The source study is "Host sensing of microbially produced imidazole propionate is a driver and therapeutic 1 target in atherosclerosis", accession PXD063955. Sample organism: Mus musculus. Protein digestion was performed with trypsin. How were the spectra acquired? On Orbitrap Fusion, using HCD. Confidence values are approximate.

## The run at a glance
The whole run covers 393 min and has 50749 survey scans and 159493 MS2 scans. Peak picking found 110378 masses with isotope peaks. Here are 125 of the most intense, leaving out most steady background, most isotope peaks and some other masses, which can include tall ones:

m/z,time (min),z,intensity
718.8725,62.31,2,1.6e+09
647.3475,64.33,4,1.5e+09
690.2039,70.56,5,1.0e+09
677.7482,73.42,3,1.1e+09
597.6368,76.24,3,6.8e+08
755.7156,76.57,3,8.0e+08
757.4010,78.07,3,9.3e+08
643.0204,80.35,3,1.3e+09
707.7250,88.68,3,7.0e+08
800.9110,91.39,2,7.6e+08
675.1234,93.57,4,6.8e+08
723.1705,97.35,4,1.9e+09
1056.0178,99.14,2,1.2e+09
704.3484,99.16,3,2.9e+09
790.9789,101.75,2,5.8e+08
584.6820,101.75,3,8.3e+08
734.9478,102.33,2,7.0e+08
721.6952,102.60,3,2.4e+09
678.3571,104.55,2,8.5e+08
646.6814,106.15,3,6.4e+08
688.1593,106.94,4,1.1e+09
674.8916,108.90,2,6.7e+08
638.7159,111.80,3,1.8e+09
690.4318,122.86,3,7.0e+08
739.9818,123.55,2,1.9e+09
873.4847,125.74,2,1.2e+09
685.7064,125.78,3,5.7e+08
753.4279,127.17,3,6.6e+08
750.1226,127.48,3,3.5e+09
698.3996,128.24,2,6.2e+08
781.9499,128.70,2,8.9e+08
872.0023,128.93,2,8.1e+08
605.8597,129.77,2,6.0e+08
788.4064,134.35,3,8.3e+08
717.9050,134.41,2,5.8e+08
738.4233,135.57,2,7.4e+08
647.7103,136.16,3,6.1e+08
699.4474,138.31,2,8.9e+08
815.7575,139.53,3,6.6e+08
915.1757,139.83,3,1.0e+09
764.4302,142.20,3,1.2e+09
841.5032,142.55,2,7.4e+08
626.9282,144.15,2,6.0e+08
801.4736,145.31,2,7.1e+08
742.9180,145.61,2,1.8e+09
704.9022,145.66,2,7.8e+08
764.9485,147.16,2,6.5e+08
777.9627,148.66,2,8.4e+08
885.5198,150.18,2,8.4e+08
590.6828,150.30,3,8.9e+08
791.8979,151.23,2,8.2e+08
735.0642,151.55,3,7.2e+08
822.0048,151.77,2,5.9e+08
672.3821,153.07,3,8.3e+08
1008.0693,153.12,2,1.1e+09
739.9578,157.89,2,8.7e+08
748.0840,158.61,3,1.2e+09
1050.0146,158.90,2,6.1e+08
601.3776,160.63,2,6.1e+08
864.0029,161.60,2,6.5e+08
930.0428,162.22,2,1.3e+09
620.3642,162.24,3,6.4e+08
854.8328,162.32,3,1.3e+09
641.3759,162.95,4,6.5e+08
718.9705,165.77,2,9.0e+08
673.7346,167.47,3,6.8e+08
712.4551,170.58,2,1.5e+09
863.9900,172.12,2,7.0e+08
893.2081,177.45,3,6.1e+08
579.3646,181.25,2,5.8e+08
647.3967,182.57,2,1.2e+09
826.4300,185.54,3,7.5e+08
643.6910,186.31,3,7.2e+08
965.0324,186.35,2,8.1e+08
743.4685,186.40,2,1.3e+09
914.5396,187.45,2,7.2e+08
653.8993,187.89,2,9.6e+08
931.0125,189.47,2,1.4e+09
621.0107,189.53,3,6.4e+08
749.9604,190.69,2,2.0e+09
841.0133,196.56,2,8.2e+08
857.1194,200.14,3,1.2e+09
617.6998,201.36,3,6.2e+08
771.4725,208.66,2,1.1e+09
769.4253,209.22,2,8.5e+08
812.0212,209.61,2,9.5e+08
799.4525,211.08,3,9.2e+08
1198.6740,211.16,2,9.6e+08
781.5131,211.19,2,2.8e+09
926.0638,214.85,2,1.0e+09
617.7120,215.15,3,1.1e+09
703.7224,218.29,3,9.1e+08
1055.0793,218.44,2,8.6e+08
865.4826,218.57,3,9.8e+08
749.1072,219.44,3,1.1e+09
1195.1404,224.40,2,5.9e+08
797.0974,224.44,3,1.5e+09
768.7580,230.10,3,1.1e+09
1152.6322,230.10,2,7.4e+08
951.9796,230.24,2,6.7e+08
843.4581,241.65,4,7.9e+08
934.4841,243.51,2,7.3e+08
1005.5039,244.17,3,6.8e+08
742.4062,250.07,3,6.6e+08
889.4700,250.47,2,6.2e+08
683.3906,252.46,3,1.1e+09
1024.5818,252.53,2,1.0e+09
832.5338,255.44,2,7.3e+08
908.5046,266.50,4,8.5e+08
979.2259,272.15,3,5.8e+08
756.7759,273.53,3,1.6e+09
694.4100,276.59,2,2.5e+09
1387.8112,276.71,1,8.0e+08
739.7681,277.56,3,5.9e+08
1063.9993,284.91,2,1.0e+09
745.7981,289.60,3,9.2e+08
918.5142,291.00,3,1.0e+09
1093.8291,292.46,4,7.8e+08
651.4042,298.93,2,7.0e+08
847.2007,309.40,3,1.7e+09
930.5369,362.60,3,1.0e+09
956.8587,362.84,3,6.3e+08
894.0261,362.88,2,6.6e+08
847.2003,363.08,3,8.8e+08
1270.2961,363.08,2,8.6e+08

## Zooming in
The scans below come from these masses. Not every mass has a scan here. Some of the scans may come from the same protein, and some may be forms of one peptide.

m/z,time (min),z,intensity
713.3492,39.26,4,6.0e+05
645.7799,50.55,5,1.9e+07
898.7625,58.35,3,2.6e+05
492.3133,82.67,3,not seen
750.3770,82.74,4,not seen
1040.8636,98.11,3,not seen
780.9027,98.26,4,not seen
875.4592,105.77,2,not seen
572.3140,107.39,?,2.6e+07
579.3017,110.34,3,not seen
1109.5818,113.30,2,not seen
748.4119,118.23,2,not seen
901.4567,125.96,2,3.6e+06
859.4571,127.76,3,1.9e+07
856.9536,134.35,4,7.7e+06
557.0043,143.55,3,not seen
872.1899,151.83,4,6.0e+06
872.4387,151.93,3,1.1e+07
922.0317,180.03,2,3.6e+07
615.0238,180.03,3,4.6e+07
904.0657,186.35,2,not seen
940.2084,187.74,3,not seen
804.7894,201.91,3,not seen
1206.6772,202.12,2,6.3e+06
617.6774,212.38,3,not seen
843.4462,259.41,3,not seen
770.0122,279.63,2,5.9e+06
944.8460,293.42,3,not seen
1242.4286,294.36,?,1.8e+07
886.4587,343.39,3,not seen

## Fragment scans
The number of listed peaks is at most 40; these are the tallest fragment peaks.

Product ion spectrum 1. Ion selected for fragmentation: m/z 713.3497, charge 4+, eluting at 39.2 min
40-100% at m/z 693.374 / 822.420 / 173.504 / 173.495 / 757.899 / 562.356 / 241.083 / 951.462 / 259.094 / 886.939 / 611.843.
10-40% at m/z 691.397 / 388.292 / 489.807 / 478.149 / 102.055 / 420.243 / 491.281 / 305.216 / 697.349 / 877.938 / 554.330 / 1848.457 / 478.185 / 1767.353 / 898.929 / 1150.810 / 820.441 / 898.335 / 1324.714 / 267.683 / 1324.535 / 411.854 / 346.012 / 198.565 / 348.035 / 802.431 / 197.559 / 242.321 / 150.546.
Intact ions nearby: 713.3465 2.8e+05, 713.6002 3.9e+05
Peak labels: imm(E) = 102.06; EE-H2O internal = 241.08; EE internal = 259.09; whole tag = 305.22; y6++ = 489.81; y7++ = 554.33; b2 = 562.36; y8++ = 611.84; b3 = 691.40; y9++ = 693.37; y10++ = 757.90; b4-H2O = 802.43; b4 = 820.44; y11++ = 822.42; y12-H2O++ = 877.94; y12++ = 886.94; y13++ = 951.46
Putative peptide: K[TMTpro]EEEEEEEEYDEGSNLK[TMTpro]R 99%

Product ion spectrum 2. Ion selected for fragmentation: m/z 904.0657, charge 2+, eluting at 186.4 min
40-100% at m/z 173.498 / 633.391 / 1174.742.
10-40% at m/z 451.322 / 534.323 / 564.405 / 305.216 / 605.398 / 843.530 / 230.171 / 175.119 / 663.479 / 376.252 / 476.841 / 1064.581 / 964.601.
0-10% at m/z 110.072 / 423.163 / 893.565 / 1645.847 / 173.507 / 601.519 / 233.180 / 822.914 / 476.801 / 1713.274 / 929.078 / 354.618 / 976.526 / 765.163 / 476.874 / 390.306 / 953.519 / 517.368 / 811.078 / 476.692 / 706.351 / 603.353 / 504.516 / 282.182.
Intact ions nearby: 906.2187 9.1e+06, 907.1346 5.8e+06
Peak labels: PLA internal = 282.18; whole tag = 305.22; b1 = 376.25; y1 = 451.32; b3 = 534.32; y2 = 564.41; a4 = 605.40; b4 = 633.39; y3 = 663.48; b6 = 843.53; y5 = 893.57; y6 = 964.60; y8 = 1174.74
Putative peptide: [TMTpro]-AGTVPLATEVLK[TMTpro] 99%

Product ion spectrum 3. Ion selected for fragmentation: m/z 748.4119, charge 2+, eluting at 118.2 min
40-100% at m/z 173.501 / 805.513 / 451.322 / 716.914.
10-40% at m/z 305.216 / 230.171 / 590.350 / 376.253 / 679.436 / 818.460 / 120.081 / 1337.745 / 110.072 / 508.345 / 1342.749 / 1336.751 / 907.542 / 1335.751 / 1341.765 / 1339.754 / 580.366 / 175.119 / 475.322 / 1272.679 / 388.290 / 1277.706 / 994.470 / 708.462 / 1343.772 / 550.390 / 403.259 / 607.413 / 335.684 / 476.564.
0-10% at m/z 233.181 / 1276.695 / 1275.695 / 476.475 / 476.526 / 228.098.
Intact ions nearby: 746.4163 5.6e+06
Peak labels: imm(H) = 110.07; whole tag = 305.22; b1 = 376.25; y1 = 451.32; b2 = 475.32; y2 = 508.35; b3 = 590.35
Putative peptide: [TMTpro]-AVDHM[Oxidation]NGK[TMTpro] 65%

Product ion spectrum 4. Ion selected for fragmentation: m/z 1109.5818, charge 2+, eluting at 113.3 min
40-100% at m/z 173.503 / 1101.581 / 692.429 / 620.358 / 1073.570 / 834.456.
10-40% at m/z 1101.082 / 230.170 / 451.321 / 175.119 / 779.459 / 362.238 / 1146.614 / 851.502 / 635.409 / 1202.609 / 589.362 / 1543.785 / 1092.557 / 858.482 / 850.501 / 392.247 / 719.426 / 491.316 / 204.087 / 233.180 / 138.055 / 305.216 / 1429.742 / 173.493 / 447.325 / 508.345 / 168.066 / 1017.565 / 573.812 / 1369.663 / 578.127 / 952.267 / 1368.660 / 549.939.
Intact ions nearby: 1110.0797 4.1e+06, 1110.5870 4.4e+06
Peak labels: whole tag = 305.22; b1 = 392.25; y1 = 451.32; b2 = 491.32; b3 = 620.36; y3 = 635.41; y4 = 692.43; b4 = 719.43; y5 = 779.46; b5 = 834.46; y6 = 850.50; b8 = 1092.56; b10 = 1368.66; b10 isotope = 1369.66
Putative peptide: [TMTpro]-SVEVDGSNFEASGPSK[TMTpro] 99%

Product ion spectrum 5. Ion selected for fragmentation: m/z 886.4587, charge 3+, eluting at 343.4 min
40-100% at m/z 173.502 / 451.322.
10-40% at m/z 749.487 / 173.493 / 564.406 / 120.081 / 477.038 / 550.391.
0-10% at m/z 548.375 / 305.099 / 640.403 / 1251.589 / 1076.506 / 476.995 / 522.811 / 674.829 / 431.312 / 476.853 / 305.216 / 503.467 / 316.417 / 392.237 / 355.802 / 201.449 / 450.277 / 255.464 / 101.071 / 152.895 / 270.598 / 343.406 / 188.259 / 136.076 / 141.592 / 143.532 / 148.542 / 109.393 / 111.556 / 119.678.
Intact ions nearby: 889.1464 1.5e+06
Peak labels: none
Putative peptide: no reliable match

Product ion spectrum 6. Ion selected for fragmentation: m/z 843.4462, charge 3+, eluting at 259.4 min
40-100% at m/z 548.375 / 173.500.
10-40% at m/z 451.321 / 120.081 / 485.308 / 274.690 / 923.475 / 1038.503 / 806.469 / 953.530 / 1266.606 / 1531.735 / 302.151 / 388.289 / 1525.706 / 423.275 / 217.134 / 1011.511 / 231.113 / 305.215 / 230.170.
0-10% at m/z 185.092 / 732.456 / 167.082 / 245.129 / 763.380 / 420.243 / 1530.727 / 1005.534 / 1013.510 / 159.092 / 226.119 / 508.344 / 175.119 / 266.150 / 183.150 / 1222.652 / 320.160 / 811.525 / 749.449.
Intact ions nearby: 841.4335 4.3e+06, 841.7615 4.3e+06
Peak labels: imm(F) = 120.08; PS-H2O internal = 167.08; PS internal = 185.09; b2-H2O = 231.11; y2++ = 274.69; b3-H2O = 302.15; whole tag = 305.22; b3 = 320.16; y1 = 451.32; y2 = 548.38; y4 = 749.45; y5 = 806.47; y6 = 953.53
Putative peptide: FTALSSESIENLPSVFGSNPK[TMTpro] 90%

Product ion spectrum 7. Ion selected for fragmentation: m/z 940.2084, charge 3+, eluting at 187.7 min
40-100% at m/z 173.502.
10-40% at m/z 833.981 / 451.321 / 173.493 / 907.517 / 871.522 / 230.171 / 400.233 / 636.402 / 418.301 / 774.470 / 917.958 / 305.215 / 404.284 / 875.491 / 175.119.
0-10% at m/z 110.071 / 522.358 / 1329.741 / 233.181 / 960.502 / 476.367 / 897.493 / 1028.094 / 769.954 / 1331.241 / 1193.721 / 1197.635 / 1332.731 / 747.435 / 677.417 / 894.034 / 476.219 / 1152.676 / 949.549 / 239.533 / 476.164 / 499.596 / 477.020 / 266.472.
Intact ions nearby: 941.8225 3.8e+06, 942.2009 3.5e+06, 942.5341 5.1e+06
Peak labels: whole tag = 305.22; b1 = 418.30; y1 = 451.32; y2 = 522.36; y3 = 636.40; y4-NH3 = 747.44; b8++ = 769.95; b9++ = 833.98; y5-NH3 = 875.49; b10++ = 907.52; b12++ = 1028.09; y7 = 1152.68
Putative peptide: [TMTpro]-LTEDK[TMTpro]ETLQFLQQNAK[TMTpro] 99%

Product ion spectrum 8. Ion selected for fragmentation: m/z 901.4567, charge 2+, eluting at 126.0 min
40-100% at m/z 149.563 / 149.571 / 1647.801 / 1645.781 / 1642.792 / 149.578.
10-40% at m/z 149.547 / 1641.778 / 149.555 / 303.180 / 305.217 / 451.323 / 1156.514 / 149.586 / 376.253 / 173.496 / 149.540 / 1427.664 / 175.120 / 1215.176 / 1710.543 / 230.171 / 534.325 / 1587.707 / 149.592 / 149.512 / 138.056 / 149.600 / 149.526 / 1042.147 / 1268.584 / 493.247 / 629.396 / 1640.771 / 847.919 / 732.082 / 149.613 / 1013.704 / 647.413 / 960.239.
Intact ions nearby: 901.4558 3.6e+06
Peak labels: y1 = 175.12; y2 = 303.18; whole tag = 305.22; b1 = 376.25; b3 = 534.33; b4-H2O = 629.40; b4 = 647.41; y10 = 1268.58
Putative peptide: [TMTpro]-AASIYSSWAEEQR 90%

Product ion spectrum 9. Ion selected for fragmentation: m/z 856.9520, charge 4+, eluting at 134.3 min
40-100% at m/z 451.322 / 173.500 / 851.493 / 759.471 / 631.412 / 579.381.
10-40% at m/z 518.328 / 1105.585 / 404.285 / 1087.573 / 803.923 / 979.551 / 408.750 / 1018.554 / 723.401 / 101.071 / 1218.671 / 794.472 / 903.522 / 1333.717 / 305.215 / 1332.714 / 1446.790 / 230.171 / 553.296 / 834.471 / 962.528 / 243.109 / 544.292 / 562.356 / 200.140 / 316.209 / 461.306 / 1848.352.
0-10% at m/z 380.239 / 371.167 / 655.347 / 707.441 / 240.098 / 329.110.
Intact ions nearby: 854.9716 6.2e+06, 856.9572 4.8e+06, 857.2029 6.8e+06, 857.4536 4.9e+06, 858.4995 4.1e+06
Peak labels: imm(Q) = 101.07; QN internal = 243.11; whole tag = 305.22; QQN internal = 371.17; b1 = 404.29; y1 = 451.32; b2 = 461.31; b3 = 518.33; y2-NH3 = 562.36; y2 = 579.38; b4 = 631.41; y3 = 707.44; b5 = 759.47; y4 = 794.47; y5-NH3 = 834.47; y5 = 851.49; b7 = 903.52; y6-NH3 = 962.53; y6 = 979.55; b8 = 1018.55; b9-H2O = 1087.57; b9 = 1105.59; b10 = 1218.67; b11 = 1332.71; b11 isotope = 1333.72
Putative peptide: [TMTpro]-VGGLQGSDSLNIQQNQTSGGSLQGSQQK[TMTpro] 99%

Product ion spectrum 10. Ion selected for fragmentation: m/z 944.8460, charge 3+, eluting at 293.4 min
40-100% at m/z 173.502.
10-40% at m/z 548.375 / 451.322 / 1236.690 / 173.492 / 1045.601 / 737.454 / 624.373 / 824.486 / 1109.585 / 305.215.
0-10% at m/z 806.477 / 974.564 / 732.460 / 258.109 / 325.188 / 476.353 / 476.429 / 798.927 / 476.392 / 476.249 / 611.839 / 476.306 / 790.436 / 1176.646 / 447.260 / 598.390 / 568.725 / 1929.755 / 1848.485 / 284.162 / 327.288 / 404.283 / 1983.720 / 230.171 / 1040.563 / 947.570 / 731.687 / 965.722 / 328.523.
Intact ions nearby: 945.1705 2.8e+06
Against scan 6, this peptide measures about 304.20 Da heavier. Shared peaks include scan 6's y1, y2 and y5. Moved by the same mass: scan 6's b3 to 624.37.
Peak labels: PSV internal = 284.16; whole tag = 305.22; NLP internal = 325.19; y1 = 451.32; y2 = 548.38; b3 = 624.37; b4 = 737.45; y5 = 806.48; b5 = 824.49; b7 = 1040.56; b8-H2O = 1109.59; y9 = 1236.69
Putative peptide: [TMTpro]-FTALSSESIENLPSVFGSNPK[TMTpro] 90%

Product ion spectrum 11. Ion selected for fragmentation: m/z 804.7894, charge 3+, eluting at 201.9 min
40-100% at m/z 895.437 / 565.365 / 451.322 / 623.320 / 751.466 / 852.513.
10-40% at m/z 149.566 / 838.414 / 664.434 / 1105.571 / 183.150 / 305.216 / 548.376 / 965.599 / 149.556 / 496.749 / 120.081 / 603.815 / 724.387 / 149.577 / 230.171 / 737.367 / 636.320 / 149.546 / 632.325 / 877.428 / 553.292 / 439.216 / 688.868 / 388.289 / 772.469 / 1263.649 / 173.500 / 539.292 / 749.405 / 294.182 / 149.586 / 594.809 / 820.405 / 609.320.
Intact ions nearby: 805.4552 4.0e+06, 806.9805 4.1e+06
Peak labels: whole tag = 305.22; y1 = 451.32; y2 = 565.37; b3 = 636.32; y3 = 664.43; b4 = 737.37; y4 = 751.47; b5-H2O = 820.41; b5 = 838.41; y5 = 852.51; b6-H2O = 877.43; b6 = 895.44; y6 = 965.60; b8 = 1105.57; b10 = 1263.65
Putative peptide: [TMTpro]-SEDTTGPITGLALTSVNK[TMTpro] 99%

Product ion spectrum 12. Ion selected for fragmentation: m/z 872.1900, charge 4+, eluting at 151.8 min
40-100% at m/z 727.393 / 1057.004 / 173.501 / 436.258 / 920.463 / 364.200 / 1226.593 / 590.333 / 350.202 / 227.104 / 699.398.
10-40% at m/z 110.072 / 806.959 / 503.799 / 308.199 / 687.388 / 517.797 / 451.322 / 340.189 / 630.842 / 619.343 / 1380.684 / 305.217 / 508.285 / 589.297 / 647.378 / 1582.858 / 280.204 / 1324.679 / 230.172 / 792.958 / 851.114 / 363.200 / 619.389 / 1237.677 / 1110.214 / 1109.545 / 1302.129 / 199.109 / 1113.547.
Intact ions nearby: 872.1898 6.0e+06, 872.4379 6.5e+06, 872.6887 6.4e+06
Peak labels: imm(H) = 110.07; PE-CO internal = 199.11; PE internal = 227.10; whole tag = 305.22; PPL internal = 308.20; LPE internal = 340.19; y3 = 363.20; b4++ = 364.20; b1 = 436.26; b7++ = 517.80; y5 = 589.30; b3 = 590.33; y8++ = 619.34; b9++ = 630.84; PPLPEI internal = 647.38; b10++ = 687.39; a4 = 699.40; b4 = 727.39; y22+++ = 920.46; y16++ = 1057.00; y17++ = 1113.55; y19++ = 1226.59; y8 = 1237.68
Putative peptide: [TMTpro]-MPGHPPLPEIPSEMGVC[Carbamidomethyl]DSEK[TMTpro]PESTR 90%

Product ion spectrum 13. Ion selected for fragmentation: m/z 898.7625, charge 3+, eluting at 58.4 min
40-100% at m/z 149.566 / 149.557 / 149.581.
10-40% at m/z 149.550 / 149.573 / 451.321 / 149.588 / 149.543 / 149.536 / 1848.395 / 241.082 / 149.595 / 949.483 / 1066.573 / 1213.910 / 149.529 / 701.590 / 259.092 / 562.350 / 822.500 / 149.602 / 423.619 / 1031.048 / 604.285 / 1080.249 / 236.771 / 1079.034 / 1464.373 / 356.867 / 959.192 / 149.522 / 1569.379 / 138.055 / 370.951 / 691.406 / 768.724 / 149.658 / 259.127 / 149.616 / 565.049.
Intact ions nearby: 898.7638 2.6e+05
Peak labels: y1 = 451.32; b2 = 562.35; b7++ = 604.29; b3 = 691.41; y5 = 822.50; b5 = 949.48; y7 = 1066.57
Putative peptide: K[TMTpro]EEEEEEEEYDEGSNLK[TMTpro] 85%

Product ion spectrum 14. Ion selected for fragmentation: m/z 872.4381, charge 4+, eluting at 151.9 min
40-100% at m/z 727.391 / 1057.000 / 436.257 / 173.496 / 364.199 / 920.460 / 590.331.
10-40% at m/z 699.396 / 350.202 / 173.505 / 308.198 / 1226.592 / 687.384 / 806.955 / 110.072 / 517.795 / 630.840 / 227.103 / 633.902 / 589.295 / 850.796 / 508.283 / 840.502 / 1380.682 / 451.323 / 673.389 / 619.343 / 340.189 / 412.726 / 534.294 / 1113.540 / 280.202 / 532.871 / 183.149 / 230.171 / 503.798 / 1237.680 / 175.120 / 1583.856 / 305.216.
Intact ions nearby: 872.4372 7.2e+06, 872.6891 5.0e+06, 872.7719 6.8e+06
Peak labels: imm(H) = 110.07; y1 = 175.12; PE internal = 227.10; whole tag = 305.22; PPL internal = 308.20; LPE internal = 340.19; b4++ = 364.20; b5++ = 412.73; b1 = 436.26; b7++ = 517.80; PPLPE internal = 534.29; y5 = 589.30; b3 = 590.33; y8++ = 619.34; b9++ = 630.84; b10++ = 687.38; a4 = 699.40; b4 = 727.39; y22+++ = 920.46; y16++ = 1057.00; y17++ = 1113.54; y19++ = 1226.59; y8 = 1237.68
Putative peptide: [TMTpro]-MPGHPPLPEIPSEMGVC[Carbamidomethyl]DSEK[TMTpro]PESTR selected as M+1 90%

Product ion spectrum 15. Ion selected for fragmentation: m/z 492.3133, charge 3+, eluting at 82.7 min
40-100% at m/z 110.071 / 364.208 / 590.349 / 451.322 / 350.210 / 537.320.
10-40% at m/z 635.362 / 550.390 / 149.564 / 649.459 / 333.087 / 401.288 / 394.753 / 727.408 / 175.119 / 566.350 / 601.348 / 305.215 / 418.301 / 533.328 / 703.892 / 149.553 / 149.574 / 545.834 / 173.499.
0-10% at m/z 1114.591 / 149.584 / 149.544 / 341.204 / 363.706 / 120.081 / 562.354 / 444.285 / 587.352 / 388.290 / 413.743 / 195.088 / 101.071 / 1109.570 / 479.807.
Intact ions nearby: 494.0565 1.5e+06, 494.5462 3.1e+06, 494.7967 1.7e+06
Peak labels: imm(H) = 110.07; GH internal = 195.09; whole tag = 305.22; b4++ = 364.21; b5++ = 413.74; b1 = 418.30; y1 = 451.32; b2 = 533.33; y2 = 550.39; a3 = 562.35; b3 = 590.35; y3 = 649.46; b4 = 727.41
Putative peptide: [TMTpro]-LN[Deamidated]GHVVVK[TMTpro] 99%

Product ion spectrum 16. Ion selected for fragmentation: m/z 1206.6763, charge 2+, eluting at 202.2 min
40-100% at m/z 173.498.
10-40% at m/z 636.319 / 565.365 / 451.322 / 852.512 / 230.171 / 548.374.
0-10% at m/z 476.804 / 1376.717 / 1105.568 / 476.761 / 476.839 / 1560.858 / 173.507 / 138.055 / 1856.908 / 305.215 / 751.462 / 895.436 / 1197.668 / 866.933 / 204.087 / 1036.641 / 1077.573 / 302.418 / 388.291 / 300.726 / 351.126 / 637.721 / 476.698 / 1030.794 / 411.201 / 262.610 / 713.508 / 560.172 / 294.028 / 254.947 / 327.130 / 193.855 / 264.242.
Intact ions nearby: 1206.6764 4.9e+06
Same neutral mass as scan 11, in a different charge state and at about the same time. The peaks in common include scan 11's b3, b6, b8, y1, y2, y4 and y5.
Peak labels: whole tag = 305.22; y1 = 451.32; y2 = 565.37; b3 = 636.32; y4 = 751.46; y5 = 852.51; b6 = 895.44; y7 = 1036.64; a8 = 1077.57; b8 = 1105.57; prec-H2O++ = 1197.67; b11 = 1376.72; b13 = 1560.86
Putative peptide: [TMTpro]-SEDTTGPITGLALTSVNK[TMTpro] 90%

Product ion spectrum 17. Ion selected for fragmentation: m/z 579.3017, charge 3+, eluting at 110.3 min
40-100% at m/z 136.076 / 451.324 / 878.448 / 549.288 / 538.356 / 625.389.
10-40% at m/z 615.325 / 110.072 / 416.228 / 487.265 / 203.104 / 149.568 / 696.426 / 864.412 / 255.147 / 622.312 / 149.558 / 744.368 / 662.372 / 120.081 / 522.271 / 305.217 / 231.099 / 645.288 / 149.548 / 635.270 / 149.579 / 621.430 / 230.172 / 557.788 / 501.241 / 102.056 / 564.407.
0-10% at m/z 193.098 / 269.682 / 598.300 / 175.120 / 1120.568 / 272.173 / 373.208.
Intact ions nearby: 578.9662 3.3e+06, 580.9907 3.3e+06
Peak labels: imm(E) = 102.06; y1 = 175.12; y2-NH3 = 255.15; y2 = 272.17; whole tag = 305.22; y4 = 416.23; y5 = 487.27; b2 = 549.29; y6-NH3 = 598.30; y6 = 615.33; b3 = 662.37; y7 = 744.37; b5 = 878.45; b7 = 1120.57
Putative peptide: [TMTpro]-EDLTDLEQAGSPR selected as M+1 99%

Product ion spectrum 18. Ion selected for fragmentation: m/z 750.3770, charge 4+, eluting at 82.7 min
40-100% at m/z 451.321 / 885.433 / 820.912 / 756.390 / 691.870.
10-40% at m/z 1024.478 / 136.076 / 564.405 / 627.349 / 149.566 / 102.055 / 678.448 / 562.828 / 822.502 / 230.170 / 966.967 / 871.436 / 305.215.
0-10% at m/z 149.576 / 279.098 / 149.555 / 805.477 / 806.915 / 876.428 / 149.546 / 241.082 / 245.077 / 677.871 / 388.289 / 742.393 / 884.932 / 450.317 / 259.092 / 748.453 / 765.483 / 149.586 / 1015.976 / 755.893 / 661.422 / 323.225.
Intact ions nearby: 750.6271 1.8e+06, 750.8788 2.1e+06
Compared with scan 13, this peptide measures about 304.21 Da heavier. Shared peaks include that scan's y1 and y5. Moved by the same mass, divided by the ion's charge: scan 13's b7++ to 756.39.
Peak labels: imm(E) = 102.06; imm(Y) = 136.08; EE-H2O internal = 241.08; DE internal = 245.08; EE internal = 259.09; YD internal = 279.10; whole tag = 305.22; y1 = 451.32; b4++ = 562.83; y2 = 564.41; b5++ = 627.35; y3-NH3 = 661.42; y3 = 678.45; b6++ = 691.87; y4-NH3 = 748.45; b7++ = 756.39; y4 = 765.48; y5-NH3 = 805.48; b8++ = 820.91; y5 = 822.50; b9-H2O++ = 876.43; b9++ = 885.43; b10++ = 966.97; b11++ = 1024.48
Putative peptide: [TMTpro]-K[TMTpro]EEEEEEEEYDEGSNLK[TMTpro] 99%

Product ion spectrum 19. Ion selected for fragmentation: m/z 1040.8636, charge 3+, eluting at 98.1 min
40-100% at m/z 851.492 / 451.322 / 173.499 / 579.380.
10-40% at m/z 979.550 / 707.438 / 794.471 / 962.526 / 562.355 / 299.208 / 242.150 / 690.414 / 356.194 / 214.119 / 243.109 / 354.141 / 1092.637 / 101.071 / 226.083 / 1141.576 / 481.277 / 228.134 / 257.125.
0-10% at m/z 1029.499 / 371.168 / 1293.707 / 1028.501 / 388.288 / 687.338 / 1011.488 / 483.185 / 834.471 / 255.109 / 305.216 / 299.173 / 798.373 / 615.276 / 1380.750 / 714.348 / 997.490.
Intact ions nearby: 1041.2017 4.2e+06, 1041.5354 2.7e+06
Against scan 9, the neutral mass is about 304.21 Da lighter. The peaks in common include scan 9's y1, y2, y3, y4, y5 and y6. Shifted by that mass: that scan's b3 to 214.12, b8 to 714.35, b11 to 1028.50.
Peak labels: imm(Q) = 101.07; b3 = 214.12; LN internal = 228.13; LQ internal = 242.15; QN internal = 243.11; QQ internal = 257.13; GLQ internal = 299.17; whole tag = 305.22; NIQ internal = 356.19; QQN internal = 371.17; y1 = 451.32; y6-H2O++ = 481.28; y2-NH3 = 562.36; y2 = 579.38; y3-NH3 = 690.41; y3 = 707.44; b8 = 714.35; y4 = 794.47; y5-NH3 = 834.47; y5 = 851.49; y6-NH3 = 962.53; y6 = 979.55; b11 = 1028.50; b11 isotope = 1029.50; y7 = 1092.64; y10 = 1293.71; y11 = 1380.75
Putative peptide: VGGLQGSDSLNIQQNQTSGGSLQGSQQK[TMTpro] 90%

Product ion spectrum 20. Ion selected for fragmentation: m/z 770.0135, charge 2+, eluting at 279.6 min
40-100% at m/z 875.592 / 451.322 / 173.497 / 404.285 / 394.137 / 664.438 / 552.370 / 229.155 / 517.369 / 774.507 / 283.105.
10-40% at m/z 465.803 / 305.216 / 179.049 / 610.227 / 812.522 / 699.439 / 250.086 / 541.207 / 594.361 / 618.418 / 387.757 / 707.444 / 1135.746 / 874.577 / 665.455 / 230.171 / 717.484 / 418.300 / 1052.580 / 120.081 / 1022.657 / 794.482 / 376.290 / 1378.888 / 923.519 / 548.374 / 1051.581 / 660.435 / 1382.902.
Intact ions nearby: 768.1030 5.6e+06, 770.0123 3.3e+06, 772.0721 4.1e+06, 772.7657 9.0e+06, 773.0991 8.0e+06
Peak labels: imm(F) = 120.08; whole tag = 305.22; a1 = 376.29; b1 = 404.29; y1 = 451.32; b2 = 517.37; y2 = 552.37; b3 = 664.44; y3 = 665.46; b5 = 874.58; y5 = 875.59; y6 = 1022.66; y7 = 1135.75
Putative peptide: [TMTpro]-VLFPLLTK[TMTpro] 99%

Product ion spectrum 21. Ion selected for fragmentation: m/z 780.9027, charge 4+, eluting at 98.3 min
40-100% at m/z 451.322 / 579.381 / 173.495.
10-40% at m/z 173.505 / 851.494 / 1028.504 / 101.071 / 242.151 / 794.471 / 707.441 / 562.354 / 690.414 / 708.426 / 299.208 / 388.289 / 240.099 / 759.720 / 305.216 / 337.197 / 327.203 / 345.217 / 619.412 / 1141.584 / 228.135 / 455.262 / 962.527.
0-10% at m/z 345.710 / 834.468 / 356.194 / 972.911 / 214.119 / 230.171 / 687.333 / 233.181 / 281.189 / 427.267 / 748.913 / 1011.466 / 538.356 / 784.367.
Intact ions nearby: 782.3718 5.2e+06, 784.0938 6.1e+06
Same neutral mass as scan 19, at another charge and at about the same time. Recurring here: that scan's b3, b11, y1, y2, y3, y4 and y5.
Peak labels: imm(Q) = 101.07; b3 = 214.12; LN internal = 228.14; LQ internal = 242.15; a4 = 299.21; whole tag = 305.22; b4 = 327.20; y3-NH3++ = 345.71; NIQ internal = 356.19; a5 = 427.27; y1 = 451.32; b5 = 455.26; y2-NH3 = 562.35; y2 = 579.38; y3-NH3 = 690.41; y3 = 707.44; y4 = 794.47; y5-NH3 = 834.47; y5 = 851.49; y6-NH3 = 962.53; b11 = 1028.50; b12 = 1141.58
Putative peptide: VGGLQGSDSLNIQQNQTSGGSLQGSQQK[TMTpro] 90%

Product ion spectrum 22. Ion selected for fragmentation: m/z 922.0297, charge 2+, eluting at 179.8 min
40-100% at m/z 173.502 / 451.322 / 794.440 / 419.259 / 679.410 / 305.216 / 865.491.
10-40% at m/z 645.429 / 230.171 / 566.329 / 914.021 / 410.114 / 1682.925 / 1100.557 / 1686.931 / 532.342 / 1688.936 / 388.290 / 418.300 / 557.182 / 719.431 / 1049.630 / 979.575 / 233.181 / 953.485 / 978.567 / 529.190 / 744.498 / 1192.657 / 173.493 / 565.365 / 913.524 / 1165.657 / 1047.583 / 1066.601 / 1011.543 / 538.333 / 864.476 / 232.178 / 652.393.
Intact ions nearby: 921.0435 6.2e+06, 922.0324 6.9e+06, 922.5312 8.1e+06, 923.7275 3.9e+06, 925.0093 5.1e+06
Peak labels: whole tag = 305.22; b1 = 418.30; y1 = 451.32; b4 = 719.43; y5 = 864.48; prec-NH3++ = 913.52; prec-NH3++ isotope = 914.02; b6 = 979.58; y6 = 1011.54; b7 = 1066.60
Putative peptide: [TMTpro]-ITAEIFSPNDK[TMTpro] 99%

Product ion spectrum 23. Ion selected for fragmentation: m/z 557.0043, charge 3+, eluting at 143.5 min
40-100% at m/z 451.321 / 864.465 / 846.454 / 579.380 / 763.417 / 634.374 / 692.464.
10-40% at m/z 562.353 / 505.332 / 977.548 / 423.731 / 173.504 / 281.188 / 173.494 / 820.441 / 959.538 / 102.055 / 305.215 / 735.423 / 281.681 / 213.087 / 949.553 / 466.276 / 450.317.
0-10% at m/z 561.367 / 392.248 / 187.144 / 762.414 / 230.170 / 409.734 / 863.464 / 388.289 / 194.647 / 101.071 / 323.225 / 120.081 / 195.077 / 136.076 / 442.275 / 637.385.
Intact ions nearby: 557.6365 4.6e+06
Peak labels: imm(Q) = 101.07; imm(E) = 102.06; y2-NH3++ = 281.68; whole tag = 305.22; b1 = 392.25; y1 = 451.32; b2 = 505.33; y2-H2O = 561.37; y2-NH3 = 562.35; y2 = 579.38; b3 = 634.37; y3 = 692.46; a4 = 735.42; b4 = 763.42; b5-H2O = 846.45; b5 = 864.47; a6 = 949.55; b6-H2O = 959.54; b6 = 977.55
Putative peptide: [TMTpro]-SLEETIIQK[TMTpro] 99%

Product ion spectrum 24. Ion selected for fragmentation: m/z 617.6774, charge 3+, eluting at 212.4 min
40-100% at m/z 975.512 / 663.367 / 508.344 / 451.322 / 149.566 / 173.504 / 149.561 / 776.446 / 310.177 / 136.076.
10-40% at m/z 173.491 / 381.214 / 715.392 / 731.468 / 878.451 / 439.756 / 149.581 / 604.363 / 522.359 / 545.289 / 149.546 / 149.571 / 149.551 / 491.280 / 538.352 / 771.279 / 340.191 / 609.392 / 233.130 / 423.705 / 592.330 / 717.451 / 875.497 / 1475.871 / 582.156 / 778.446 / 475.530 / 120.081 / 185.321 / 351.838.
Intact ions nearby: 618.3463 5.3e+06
Peak labels: imm(Y) = 136.08; b2 = 491.28; y4 = 545.29; b3 = 592.33; b4 = 663.37; y6 = 715.39; b5 = 776.45; y7 = 878.45; y8 = 975.51
Putative peptide: [TMTpro]-EGTALVPYGLPC[Carbamidomethyl]IR selected as M+1 99%

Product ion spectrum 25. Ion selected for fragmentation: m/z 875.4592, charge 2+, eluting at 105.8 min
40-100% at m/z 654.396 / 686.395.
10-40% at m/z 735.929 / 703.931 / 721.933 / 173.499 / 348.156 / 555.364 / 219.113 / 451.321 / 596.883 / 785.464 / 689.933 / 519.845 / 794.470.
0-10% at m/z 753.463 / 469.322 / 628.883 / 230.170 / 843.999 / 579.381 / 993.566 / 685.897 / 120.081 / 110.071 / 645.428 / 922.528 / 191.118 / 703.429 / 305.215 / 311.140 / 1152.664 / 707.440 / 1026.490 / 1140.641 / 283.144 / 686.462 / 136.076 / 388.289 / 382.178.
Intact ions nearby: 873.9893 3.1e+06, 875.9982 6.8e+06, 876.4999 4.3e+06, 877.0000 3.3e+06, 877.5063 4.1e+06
Peak labels: imm(F) = 120.08; imm(Y) = 136.08; a2 = 191.12; b2 = 219.11; whole tag = 305.22; b3 = 348.16; y1 = 451.32; y2 = 579.38; y3 = 707.44; y4 = 794.47; y5 = 922.53; y6 = 993.57; y7 = 1140.64
Putative peptide: FAEVYFAQSQQK[TMTpro] 99%

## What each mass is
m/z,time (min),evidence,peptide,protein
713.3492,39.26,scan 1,K[TMTpro]EEEEEEEEYDEGSNLK[TMTpro]R,Mlec
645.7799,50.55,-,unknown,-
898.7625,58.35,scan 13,K[TMTpro]EEEEEEEEYDEGSNLK[TMTpro],Mlec
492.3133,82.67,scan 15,[TMTpro]-LN[Deamidated]GHVVVK[TMTpro],Mlec
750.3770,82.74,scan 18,[TMTpro]-K[TMTpro]EEEEEEEEYDEGSNLK[TMTpro],Mlec
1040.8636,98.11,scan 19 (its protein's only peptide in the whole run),VGGLQGSDSLNIQQNQTSGGSLQGSQQK[TMTpro],Sp1 (rests on one peptide)
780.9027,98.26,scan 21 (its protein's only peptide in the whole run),VGGLQGSDSLNIQQNQTSGGSLQGSQQK[TMTpro],Sp1 (rests on one peptide)
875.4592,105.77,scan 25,FAEVYFAQSQQK[TMTpro],Mlec
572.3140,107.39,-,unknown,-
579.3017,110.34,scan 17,[TMTpro]-EDLTDLEQAGSPR selected as M+1,Gbf1
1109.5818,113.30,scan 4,[TMTpro]-SVEVDGSNFEASGPSK[TMTpro],Ilf3
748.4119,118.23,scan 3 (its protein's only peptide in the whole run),[TMTpro]-AVDHM[Oxidation]NGK[TMTpro] (uncertain),"Pabpc1l, if the peptide is right (rests on one peptide)"
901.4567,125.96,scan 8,[TMTpro]-AASIYSSWAEEQR,Gbf1
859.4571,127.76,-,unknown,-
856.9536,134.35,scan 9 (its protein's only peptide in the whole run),[TMTpro]-VGGLQGSDSLNIQQNQTSGGSLQGSQQK[TMTpro],Sp1 (rests on one peptide)
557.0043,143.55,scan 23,[TMTpro]-SLEETIIQK[TMTpro],Gbf1
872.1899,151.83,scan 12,[TMTpro]-MPGHPPLPEIPSEMGVC[Carbamidomethyl]DSEK[TMTpro]PESTR,Gbf1
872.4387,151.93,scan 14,[TMTpro]-MPGHPPLPEIPSEMGVC[Carbamidomethyl]DSEK[TMTpro]PESTR selected as M+1,Gbf1
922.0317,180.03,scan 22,[TMTpro]-ITAEIFSPNDK[TMTpro],Osbpl9
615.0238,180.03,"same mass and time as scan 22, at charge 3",[TMTpro]-ITAEIFSPNDK[TMTpro],Osbpl9
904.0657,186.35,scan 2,[TMTpro]-AGTVPLATEVLK[TMTpro],Plekha2
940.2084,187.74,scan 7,[TMTpro]-LTEDK[TMTpro]ETLQFLQQNAK[TMTpro],Tubgcp2
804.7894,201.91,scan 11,[TMTpro]-SEDTTGPITGLALTSVNK[TMTpro],Gbf1
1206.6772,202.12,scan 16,[TMTpro]-SEDTTGPITGLALTSVNK[TMTpro],Gbf1
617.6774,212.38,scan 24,[TMTpro]-EGTALVPYGLPC[Carbamidomethyl]IR selected as M+1,Gbf1
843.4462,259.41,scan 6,FTALSSESIENLPSVFGSNPK[TMTpro],Gbf1
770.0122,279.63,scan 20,[TMTpro]-VLFPLLTK[TMTpro],Gbf1
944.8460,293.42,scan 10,[TMTpro]-FTALSSESIENLPSVFGSNPK[TMTpro],Gbf1
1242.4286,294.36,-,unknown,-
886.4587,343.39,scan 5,unknown,-

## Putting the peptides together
- Scans 1, 13, 15, 18 and 25: 4 peptides of Malectin (Mlec, Q6ZQI3). These scans cover residues 126-137, 143-150 and 229-246 of its 291 residues.
- Scans 6, 8, 10, 11, 12, 14, 16, 17, 20, 23 and 24: 8 peptides of Golgi-specific brefeldin A-resistance guanine nucleotide exchange factor 1 (Gbf1, Q6DFZ1). These scans cover residues 74-91, 304-316, 392-405, 945-953, 984-1004, 1511-1523, 1594-1601 and 1752-1777 of its 1861 residues.